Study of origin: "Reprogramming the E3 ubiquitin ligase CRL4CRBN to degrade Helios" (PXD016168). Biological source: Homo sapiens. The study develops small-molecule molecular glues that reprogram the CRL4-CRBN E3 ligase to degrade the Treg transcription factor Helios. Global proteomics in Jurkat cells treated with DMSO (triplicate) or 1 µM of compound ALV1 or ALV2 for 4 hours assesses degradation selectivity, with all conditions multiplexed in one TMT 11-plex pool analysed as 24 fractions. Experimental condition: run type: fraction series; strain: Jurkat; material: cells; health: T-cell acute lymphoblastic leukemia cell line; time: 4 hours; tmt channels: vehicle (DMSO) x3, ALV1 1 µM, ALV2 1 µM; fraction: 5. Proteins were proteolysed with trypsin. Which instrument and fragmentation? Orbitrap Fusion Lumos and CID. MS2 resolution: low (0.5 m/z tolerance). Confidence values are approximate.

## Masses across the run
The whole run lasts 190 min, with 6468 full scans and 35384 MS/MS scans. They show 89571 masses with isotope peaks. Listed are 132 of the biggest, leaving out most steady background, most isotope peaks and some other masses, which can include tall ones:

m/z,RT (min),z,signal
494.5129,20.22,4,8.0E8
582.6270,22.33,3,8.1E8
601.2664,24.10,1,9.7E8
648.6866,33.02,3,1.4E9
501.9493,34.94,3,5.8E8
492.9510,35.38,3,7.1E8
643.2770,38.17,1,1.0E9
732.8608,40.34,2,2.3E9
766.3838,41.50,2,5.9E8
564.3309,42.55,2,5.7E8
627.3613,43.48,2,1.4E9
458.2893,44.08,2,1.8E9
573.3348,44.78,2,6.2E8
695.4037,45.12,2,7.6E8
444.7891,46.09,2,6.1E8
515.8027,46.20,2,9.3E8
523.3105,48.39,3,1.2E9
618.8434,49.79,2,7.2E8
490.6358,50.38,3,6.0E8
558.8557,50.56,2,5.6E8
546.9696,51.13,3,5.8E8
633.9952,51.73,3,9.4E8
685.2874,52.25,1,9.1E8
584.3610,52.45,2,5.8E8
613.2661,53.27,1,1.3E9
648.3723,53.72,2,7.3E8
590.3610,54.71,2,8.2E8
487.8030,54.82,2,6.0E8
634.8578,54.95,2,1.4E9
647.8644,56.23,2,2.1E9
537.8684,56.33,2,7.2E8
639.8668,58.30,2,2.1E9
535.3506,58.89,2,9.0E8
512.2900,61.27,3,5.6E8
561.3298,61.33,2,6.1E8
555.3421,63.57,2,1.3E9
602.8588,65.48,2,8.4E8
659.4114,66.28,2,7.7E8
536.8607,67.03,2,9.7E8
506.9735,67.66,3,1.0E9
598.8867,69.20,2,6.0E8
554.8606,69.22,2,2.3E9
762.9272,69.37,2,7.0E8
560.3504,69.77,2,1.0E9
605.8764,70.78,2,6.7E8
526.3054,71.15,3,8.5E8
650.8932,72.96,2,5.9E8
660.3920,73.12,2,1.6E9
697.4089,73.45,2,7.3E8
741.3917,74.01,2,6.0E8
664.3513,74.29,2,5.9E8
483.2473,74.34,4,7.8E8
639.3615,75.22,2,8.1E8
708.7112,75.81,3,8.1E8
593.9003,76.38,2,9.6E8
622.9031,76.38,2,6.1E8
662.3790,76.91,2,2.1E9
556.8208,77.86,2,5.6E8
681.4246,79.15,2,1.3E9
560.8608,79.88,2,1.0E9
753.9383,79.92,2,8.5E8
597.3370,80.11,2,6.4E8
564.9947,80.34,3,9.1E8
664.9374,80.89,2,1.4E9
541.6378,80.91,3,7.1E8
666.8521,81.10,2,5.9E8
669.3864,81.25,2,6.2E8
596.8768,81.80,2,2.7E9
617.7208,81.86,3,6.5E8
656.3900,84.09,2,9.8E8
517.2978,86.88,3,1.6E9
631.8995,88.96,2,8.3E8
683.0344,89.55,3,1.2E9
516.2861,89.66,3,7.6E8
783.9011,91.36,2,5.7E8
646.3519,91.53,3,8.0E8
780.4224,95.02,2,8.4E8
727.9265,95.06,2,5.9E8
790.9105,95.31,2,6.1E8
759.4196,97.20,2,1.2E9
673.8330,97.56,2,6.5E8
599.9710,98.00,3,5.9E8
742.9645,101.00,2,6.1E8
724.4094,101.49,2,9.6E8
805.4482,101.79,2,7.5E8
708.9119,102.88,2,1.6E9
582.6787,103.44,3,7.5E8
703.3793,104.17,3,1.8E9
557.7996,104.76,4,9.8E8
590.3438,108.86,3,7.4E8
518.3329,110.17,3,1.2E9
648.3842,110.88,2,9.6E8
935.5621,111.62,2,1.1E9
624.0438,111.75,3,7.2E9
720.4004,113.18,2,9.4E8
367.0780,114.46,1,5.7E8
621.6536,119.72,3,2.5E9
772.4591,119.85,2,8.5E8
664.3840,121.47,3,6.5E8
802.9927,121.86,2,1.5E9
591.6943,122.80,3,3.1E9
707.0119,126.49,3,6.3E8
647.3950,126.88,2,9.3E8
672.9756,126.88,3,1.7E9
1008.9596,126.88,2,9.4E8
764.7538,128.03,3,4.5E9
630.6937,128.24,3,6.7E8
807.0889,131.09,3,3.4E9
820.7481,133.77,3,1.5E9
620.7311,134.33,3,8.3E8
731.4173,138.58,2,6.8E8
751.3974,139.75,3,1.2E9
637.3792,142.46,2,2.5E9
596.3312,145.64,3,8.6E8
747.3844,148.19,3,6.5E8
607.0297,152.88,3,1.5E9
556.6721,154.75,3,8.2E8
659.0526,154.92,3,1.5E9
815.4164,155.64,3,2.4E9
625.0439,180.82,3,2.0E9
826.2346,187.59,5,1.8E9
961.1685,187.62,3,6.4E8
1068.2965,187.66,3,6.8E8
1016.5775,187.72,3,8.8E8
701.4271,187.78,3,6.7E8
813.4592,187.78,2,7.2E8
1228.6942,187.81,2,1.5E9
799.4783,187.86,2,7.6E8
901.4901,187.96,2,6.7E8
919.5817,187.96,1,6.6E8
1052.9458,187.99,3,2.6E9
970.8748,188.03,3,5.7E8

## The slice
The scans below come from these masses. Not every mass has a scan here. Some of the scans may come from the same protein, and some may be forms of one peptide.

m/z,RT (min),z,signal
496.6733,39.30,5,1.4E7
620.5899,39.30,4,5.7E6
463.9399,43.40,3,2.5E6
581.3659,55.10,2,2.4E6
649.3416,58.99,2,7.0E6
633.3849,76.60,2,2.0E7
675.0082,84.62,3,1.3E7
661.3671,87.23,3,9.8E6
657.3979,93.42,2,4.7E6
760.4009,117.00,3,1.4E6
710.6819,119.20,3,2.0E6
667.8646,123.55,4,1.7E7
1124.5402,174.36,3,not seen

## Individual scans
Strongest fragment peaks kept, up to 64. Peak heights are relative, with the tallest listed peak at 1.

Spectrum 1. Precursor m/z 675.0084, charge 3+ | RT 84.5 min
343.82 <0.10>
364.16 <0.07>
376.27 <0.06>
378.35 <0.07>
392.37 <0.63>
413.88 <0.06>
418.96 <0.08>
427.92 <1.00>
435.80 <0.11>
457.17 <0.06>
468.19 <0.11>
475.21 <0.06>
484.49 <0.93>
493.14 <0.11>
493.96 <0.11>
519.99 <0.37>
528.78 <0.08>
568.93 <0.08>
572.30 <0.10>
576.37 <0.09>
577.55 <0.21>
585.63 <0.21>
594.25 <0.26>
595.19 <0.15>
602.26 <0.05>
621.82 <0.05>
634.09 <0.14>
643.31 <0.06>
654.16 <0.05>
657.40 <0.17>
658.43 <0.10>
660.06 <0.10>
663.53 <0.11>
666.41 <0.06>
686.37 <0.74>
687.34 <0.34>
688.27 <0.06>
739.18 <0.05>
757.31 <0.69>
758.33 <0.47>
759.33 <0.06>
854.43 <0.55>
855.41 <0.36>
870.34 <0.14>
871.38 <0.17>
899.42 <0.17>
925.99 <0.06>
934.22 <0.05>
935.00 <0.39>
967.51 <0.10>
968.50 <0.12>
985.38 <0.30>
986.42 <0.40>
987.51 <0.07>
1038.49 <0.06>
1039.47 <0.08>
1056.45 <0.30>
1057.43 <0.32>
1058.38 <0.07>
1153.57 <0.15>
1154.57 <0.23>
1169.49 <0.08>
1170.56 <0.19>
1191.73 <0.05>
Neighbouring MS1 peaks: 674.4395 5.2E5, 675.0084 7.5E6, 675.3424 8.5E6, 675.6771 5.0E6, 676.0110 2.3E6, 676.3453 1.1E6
Ranking: {"(tmt)-NIDNPALADIYTEHAH": "99%"}
From: WD repeat-containing protein 1 (WDR1, O75083)
Fragment annotation: b4 at 686.37; y6 at 757.31; b5^2 at 392.37; b6 at 854.43; b8^2 at 519.99; b6 13C at 855.41; b4 13C at 687.34; y9 at 1056.45; y8 at 985.38; y5 at 594.25; y10^2 at 585.63; b9^2 at 577.55; b14^2 at 899.42; b9 at 1153.57; b10^2 at 634.09; y7 at 870.34; y7^2 at 435.80; y4 at 493.14; b7 at 967.51; b4^2 at 343.82; b3 at 572.30; y10-H2O^2 or y5-H2O at 576.37; y10 at 1169.49; y9^2 at 528.78; y3 at 364.16; b2 at 457.17; y4-H2O at 475.21

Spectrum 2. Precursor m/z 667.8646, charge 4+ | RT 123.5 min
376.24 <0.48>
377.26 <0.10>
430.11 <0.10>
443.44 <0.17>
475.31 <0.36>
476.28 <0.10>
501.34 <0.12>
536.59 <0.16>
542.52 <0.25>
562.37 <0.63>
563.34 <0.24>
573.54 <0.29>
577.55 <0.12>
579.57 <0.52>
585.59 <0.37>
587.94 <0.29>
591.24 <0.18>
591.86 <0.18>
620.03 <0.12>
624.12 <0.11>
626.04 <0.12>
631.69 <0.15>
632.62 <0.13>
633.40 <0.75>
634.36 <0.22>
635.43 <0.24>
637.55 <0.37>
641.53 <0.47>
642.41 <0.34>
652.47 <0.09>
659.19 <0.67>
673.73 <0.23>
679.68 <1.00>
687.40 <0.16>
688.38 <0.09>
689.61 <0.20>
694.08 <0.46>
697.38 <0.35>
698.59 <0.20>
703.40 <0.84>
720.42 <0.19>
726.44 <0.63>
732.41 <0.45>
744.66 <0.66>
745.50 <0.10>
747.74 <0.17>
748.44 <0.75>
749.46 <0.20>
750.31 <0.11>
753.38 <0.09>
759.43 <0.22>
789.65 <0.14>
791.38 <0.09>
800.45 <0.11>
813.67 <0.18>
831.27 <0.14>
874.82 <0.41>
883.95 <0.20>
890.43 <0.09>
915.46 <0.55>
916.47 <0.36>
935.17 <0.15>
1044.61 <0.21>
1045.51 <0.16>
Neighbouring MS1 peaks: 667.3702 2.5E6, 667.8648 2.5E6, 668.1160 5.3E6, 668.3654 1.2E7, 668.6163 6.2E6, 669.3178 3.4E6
Ranking: {"(tmt)-SLAWLDEHTLVTTSHDASVK(tmt)": "99%"}
From: WD repeat-containing protein 1 (WDR1, O75083)
Fragment annotation: y4 at 633.40; y5 at 748.44; y12^2 at 744.66; y3 at 562.37; b6 at 915.46; y1 at 376.24; y11^2 at 694.08; y14^3 at 585.59; y10^2 at 637.55; b6 13C at 916.47; y2 at 475.31; y9^2 at 587.94; y3 13C at 563.34; y4 13C at 634.36; b7 at 1044.61; y5 13C at 749.46; b8^2 at 591.24; y6^2 at 443.44; b7 13C at 1045.51; b4 at 687.40; y15^2 at 935.17; b3 at 501.34; b5 at 800.45; y1 13C at 377.26; y2 13C at 476.28; b4 13C at 688.38

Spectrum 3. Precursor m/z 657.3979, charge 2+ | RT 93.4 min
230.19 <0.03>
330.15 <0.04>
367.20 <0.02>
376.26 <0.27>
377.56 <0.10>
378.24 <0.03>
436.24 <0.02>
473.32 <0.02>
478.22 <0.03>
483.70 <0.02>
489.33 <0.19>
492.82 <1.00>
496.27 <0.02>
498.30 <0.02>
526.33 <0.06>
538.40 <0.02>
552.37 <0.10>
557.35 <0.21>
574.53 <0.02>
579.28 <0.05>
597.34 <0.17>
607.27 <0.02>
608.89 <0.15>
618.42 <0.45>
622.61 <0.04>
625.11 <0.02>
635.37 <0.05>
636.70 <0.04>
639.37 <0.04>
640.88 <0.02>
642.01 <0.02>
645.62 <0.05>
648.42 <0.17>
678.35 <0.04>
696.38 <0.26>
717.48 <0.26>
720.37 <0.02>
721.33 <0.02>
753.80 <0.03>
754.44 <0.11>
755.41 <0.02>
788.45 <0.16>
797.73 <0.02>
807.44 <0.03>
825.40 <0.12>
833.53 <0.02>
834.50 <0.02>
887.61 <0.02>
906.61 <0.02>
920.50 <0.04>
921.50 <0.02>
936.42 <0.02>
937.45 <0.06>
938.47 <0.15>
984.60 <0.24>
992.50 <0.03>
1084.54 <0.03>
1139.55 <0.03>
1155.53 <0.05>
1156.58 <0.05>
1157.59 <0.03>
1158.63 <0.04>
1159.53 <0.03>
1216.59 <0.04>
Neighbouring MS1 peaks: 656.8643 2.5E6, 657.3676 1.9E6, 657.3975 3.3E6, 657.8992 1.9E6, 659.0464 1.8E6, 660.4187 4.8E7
Ranking: {"(tmt)-M(ox)TSLFIK(tmt)": "95%"}
From: Dynein axonemal heavy chain 8 (DNAH8, Q96JB1)
Fragment annotation: y3-H2O at 618.42; y1 at 376.26; y2 at 489.33; precursor-H2O^2 at 648.42; b6 at 938.47; b5 at 825.40; b4 at 678.35; b2 at 478.22; b5-H2O at 807.44

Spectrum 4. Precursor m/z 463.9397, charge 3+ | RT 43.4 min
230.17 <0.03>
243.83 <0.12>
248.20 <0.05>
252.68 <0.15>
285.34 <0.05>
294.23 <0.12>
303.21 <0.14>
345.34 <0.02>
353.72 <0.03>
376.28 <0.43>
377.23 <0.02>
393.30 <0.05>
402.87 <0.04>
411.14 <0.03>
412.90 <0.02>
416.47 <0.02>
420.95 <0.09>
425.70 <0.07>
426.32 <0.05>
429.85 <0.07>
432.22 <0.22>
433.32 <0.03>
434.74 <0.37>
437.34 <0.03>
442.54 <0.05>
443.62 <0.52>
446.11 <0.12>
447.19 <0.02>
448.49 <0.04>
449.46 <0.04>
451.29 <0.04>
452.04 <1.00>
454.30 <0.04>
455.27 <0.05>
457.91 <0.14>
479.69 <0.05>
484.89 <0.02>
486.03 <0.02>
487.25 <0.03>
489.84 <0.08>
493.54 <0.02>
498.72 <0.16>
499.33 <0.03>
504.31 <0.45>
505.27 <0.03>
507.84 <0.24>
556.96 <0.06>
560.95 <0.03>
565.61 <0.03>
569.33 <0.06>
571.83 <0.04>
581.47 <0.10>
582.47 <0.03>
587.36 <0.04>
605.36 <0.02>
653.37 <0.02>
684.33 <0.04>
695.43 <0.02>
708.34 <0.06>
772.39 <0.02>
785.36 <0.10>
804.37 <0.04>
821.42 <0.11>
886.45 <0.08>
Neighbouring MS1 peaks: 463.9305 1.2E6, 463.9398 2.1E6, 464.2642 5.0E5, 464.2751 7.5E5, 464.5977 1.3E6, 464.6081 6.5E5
Ranking: {"LRIWDTTQK(tmt)": "99%"}
From: WD repeat-containing protein 1 (WDR1, O75083)
Fragment annotation: b7^2 at 443.62; y2 at 504.31; y1 at 376.28; b7-H2O^2 at 434.74; b8^2 at 507.84; b8-H2O^2 at 498.72; y2^2 at 252.68; precursor-H2O^3 at 457.91; y3^2 at 303.21; y5 at 821.42; b6 at 785.36; b7 at 886.45; b4 at 569.33; b6^2 at 393.30; b5 at 684.33; y3-H2O at 587.36; y2-NH3 at 487.25; y7^2 at 560.95; y4^2 at 353.72; y2 13C at 505.27; y1 13C at 377.23; y3 at 605.36

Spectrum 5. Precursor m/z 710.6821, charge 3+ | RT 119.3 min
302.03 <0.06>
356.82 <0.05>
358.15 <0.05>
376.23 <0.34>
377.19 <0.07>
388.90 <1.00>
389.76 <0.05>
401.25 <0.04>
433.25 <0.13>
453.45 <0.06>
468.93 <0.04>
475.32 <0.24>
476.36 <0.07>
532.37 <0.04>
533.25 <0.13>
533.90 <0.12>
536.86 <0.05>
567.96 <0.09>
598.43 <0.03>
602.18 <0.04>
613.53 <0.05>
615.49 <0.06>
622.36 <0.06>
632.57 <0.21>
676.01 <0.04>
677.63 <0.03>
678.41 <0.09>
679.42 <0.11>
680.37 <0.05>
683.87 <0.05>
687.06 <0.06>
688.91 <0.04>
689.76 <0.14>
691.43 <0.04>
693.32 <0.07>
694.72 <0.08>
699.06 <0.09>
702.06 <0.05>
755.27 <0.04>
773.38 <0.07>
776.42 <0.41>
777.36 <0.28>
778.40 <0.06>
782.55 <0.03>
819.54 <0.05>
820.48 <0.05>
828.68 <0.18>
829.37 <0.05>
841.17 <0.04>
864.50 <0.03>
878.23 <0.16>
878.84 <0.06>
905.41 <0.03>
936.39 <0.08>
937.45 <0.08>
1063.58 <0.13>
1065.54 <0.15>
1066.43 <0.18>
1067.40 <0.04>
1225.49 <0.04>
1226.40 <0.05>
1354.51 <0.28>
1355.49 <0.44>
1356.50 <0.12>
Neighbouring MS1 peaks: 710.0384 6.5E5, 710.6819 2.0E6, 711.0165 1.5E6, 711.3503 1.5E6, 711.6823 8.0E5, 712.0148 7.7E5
Ranking: {"(tmt)-IEWDYEC(cam)EPGM(ox)VK(tmt)": "99%"}
From: Kinetochore protein Spc24 (SPC24, Q8NBT2)
Fragment annotation: y5^2 at 388.90; y5 at 776.42; y1 at 376.23; b8 at 1354.51; y2 at 475.32; b11^2 at 828.68; b12^2 at 878.23; y7 or b6 at 1065.54; y7^2 or b6^2 at 533.25; y4 at 679.42; b5 at 936.39; b4 at 773.38; y2 13C at 476.36; y1 13C at 377.19; y6^2 at 453.45; y3 at 622.36; y4 13C at 680.37; b7 at 1225.49; y6 at 905.41

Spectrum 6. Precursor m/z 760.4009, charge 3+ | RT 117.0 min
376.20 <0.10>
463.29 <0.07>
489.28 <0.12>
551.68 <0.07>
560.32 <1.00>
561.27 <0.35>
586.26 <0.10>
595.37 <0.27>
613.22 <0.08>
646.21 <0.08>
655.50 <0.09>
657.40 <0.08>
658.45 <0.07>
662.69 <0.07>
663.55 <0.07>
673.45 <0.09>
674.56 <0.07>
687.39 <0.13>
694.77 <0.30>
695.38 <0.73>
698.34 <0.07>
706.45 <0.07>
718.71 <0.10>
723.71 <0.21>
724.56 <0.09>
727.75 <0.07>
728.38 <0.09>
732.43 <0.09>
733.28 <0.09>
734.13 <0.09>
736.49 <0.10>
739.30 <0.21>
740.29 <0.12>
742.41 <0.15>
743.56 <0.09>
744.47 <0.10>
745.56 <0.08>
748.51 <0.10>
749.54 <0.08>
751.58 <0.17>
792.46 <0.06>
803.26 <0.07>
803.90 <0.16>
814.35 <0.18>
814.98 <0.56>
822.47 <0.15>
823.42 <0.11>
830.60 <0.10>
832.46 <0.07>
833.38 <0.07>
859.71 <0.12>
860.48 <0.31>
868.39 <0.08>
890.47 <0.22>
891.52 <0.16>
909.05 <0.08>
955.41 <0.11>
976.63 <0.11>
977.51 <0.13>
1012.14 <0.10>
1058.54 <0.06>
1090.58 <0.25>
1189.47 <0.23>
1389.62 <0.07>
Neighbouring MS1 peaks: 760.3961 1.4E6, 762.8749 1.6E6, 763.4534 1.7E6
Ranking: {"(tmt)-NETLGGTC(cam)LN(deam)VGC(cam)IPSK(tmt)": "60%", "(tmt)-N(deam)ETLGGTC(cam)LNVGC(cam)IPSK(tmt)": "30%"}
The peaks do not settle the modification site.
From: Dihydrolipoyl dehydrogenase, mitochondrial (DLD, P09622)
Fragment annotation for the leading candidate: y3 at 560.32; b11^2 at 695.38; y3 13C at 561.27; b14^2 at 860.48; y6 at 890.47; b12^2 at 723.71; b13^2 at 803.90; y6 13C at 891.52; b4 at 687.39; b5 at 744.47; y1 at 376.20; y4-H2O at 655.50; y4 at 673.45; b15^2 at 909.05; y2 at 463.29; y5 at 833.38; b11 at 1389.62

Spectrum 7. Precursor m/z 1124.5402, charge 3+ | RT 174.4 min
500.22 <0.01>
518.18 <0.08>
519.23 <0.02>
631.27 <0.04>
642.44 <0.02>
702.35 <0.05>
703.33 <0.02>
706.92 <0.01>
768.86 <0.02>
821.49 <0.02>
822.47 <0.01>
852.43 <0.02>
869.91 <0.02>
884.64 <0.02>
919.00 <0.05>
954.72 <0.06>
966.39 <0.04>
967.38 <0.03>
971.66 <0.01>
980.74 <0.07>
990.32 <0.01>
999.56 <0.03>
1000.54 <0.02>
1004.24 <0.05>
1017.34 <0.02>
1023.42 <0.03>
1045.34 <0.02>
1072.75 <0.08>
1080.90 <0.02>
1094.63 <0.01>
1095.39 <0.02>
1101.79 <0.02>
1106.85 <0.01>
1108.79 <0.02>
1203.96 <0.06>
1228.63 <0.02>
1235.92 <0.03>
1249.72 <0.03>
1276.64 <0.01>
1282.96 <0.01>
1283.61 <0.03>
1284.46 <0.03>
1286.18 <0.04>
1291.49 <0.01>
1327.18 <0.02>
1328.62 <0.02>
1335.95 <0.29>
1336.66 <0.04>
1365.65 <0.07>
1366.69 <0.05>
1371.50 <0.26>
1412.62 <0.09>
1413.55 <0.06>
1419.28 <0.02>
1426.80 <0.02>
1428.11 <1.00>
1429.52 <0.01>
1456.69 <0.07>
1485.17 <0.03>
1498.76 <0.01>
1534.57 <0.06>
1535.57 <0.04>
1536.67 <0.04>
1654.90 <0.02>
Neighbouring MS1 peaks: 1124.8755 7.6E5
Ranking: {"(tmt)-C(cam)FSIDNPGYEPEVVAVHPGGDTVAIGGVDGN": "99%"}
From: WD repeat-containing protein 1 (WDR1, O75083)
Fragment annotation: b25^2 at 1428.11; b23^2 at 1335.95; b24^2 at 1371.50; b10 at 1412.62; y6 at 518.18; b17^2 at 1072.75; y21^2 at 980.74; y15 at 1365.65; b26^2 at 1456.69; b10 13C at 1413.55; y15 13C at 1366.69; y8 at 702.35; y7 at 631.27; b6 at 966.39; b22^2 at 1286.18; b27^2 at 1485.17; b9 at 1283.61; b9 13C at 1284.46; y14 at 1228.63; b5 at 852.43; y8 13C at 703.33

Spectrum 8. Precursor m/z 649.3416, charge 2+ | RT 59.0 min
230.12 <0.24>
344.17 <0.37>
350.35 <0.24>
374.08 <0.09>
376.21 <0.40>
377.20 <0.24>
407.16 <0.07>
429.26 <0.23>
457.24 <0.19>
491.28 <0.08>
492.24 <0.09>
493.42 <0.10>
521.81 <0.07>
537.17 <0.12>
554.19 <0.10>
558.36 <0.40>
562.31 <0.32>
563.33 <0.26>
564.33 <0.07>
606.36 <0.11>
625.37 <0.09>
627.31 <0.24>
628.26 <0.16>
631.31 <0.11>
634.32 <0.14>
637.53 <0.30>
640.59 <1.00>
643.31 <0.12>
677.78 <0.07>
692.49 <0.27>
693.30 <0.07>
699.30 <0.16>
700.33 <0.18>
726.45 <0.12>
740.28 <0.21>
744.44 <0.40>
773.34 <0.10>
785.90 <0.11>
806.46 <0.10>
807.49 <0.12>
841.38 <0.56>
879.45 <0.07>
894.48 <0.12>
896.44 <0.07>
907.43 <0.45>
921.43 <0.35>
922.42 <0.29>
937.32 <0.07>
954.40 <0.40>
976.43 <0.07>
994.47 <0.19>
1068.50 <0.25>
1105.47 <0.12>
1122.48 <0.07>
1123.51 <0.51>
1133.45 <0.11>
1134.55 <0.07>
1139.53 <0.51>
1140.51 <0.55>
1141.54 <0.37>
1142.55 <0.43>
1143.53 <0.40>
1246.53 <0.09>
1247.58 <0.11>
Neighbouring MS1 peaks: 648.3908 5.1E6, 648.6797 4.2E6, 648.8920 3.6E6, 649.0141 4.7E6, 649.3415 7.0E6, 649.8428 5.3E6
Ranking: {"(tmt)-NITWYSER": "99%"}
From: Dymeclin (DYM, Q7RTS9)
Fragment annotation: precursor-H2O^2 at 640.59; y6 at 841.38; b7 at 1123.51; b5 at 907.43; b3 at 558.36; b4 at 744.44; y7 at 954.40; b1 at 344.17; a2 at 429.26; y5 at 740.28; b6 at 994.47; b2 at 457.24; b4-H2O at 726.45; b7-H2O at 1105.47; y4-NH3 at 537.17; y4 at 554.19; y3-NH3 at 374.08; a5 at 879.45; b6-H2O at 976.43; y7-NH3 at 937.32

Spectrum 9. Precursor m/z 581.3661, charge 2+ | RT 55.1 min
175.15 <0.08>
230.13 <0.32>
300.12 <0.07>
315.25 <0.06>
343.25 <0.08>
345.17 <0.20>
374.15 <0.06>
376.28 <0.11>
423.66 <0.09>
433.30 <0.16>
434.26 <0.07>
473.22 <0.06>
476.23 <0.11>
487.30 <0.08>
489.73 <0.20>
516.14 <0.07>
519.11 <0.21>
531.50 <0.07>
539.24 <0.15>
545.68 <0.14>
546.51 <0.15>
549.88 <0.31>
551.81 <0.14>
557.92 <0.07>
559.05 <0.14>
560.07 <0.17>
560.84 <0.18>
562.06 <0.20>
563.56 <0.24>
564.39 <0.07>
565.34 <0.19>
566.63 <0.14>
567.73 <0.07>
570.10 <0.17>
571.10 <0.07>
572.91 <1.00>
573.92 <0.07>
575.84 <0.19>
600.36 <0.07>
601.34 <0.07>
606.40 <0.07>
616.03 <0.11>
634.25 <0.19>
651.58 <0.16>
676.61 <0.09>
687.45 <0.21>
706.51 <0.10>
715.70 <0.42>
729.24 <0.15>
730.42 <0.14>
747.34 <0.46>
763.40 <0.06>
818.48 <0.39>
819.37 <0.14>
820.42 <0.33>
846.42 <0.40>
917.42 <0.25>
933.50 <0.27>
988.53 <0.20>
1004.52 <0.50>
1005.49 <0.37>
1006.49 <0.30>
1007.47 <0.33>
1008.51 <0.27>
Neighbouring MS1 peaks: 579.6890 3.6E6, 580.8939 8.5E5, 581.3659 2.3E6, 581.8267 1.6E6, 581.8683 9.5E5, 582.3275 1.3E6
Ranking: {"(tmt)-IGSLEGK(tmt)": "90%"}
From: Phosphatidylinositol 3-kinase catalytic subunit type 3 (PIK3C3, Q8NEB9)
Fragment annotation: y2 at 433.30; b5 at 729.24; y1 at 376.28; b3 at 487.30; b1 at 343.25; b4 at 600.36; a1 at 315.25

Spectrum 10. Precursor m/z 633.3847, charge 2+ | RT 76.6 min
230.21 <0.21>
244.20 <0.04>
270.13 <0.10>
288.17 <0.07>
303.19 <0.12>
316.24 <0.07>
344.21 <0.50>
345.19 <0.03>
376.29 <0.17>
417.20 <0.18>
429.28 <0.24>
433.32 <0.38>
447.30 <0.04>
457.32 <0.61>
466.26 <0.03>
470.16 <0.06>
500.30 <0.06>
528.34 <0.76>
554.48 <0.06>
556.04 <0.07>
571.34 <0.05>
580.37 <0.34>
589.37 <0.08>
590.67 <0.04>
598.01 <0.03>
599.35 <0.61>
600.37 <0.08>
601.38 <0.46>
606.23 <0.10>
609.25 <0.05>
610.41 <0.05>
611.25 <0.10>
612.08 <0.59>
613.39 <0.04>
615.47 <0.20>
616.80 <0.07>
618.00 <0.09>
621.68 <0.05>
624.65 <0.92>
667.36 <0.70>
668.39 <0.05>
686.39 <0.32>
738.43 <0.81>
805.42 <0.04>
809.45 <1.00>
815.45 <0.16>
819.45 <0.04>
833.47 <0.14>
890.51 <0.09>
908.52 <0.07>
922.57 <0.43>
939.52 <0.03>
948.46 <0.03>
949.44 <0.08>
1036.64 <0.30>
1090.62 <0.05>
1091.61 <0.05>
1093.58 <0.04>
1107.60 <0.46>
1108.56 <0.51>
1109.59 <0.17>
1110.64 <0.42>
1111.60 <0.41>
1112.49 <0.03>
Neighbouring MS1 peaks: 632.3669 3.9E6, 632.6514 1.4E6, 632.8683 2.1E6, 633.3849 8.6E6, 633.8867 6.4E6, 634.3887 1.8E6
Ranking: {"(tmt)-NLAASFGK(tmt)": "99%"}
From: Dihydrolipoyl dehydrogenase, mitochondrial (DLD, P09622)
Fragment annotation: y6 at 809.45; precursor-H2O^2 at 624.65; y5 at 738.43; b3 at 528.34; y4 at 667.36; b2 at 457.32; b4 at 599.35; b1 at 344.21; y7 at 922.57; y2 at 433.32; y3 at 580.37; b5 at 686.39; a2 at 429.28; y1 at 376.29; b6-H2O at 815.45; b6 at 833.47; b7 at 890.51; b4 13C at 600.37; a1 at 316.24; a3 at 500.30; a4 at 571.34

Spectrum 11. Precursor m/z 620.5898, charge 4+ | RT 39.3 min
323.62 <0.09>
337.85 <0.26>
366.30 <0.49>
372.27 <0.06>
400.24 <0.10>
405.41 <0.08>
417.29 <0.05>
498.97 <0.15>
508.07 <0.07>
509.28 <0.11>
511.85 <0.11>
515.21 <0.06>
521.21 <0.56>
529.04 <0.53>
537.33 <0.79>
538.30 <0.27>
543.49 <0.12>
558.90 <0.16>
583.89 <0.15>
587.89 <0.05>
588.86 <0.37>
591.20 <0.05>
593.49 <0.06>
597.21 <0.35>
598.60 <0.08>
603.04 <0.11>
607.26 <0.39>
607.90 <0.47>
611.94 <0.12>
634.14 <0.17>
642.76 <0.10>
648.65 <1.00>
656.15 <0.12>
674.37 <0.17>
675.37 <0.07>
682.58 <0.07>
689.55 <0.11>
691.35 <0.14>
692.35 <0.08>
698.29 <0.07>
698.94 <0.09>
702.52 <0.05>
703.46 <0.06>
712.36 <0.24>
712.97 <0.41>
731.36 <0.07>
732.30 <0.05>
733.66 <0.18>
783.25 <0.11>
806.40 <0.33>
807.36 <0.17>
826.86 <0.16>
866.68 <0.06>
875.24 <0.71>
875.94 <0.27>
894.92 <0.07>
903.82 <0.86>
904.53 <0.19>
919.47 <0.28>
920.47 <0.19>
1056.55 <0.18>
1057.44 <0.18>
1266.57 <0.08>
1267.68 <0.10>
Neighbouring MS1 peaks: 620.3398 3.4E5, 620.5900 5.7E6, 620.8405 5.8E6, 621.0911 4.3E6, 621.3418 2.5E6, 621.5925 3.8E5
Ranking: {"(tmt)-GIHHGPSVAQPIHLDSTQLSR": "99%"}
From: Kinetochore protein Spc24 (SPC24, Q8NBT2)
Fragment annotation: y18^3 at 648.65; y17^2 at 903.82; b3 at 537.33; y16^2 at 875.24; b13^3 at 521.21; y9^2 at 529.04; b5^2 at 366.30; b10^2 at 607.26; b15^3 at 597.21; y7 at 806.40; y8 at 919.47; b3 13C at 538.30; b4^2 at 337.85; b12^2 at 712.36; y8 13C at 920.47; y9 at 1056.55; y13^2 at 733.66; b4 at 674.37; y11^2 at 634.14; y7 13C at 807.36; b14^3 at 558.90; y15^2 at 826.86; y16^3 at 583.89; y6 at 691.35; b11^2 at 656.15; b9^2 at 543.49; a3 at 509.28; y14^2 at 783.25; y17^3 at 603.04; b2 at 400.24; b10^3 at 405.41; y11 at 1266.57; y6 13C at 692.35; b8^2 at 508.07; b4 13C at 675.37; b5 at 731.36; a2 at 372.27

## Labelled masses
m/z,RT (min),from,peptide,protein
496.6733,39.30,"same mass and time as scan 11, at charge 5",(tmt)-GIHHGPSVAQPIHLDSTQLSR,SPC24
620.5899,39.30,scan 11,(tmt)-GIHHGPSVAQPIHLDSTQLSR,SPC24
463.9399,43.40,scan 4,LRIWDTTQK(tmt),WDR1
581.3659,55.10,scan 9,(tmt)-IGSLEGK(tmt),PIK3C3
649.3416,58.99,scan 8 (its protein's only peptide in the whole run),(tmt)-NITWYSER,DYM (rests on one peptide)
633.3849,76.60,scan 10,(tmt)-NLAASFGK(tmt),DLD
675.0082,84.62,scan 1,(tmt)-NIDNPALADIYTEHAH,WDR1
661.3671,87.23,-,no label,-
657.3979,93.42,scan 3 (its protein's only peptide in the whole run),(tmt)-M(ox)TSLFIK(tmt),DNAH8 (rests on one peptide)
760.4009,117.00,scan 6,(tmt)-NETLGGTC(cam)LN(deam)VGC(cam)IPSK(tmt) (site uncertain),DLD
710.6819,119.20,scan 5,(tmt)-IEWDYEC(cam)EPGM(ox)VK(tmt),SPC24
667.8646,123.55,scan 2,(tmt)-SLAWLDEHTLVTTSHDASVK(tmt),WDR1
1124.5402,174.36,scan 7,(tmt)-C(cam)FSIDNPGYEPEVVAVHPGGDTVAIGGVDGN,WDR1

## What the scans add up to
- Scans 1, 2, 4 and 7: 4 peptides of WD repeat-containing protein 1 (WDR1, O75083). These scans cover residues 44-59, 82-90, 438-468 and 581-600 of its 606 residues.
- Scans 5 and 11: 2 peptides of Kinetochore protein Spc24 (SPC24, Q8NBT2). These scans cover residues 149-182 of its 197 residues.
- Scans 6 and 10: 2 peptides of Dihydrolipoyl dehydrogenase, mitochondrial (DLD, P09622). These scans cover residues 73-89 and 498-505 of its 509 residues.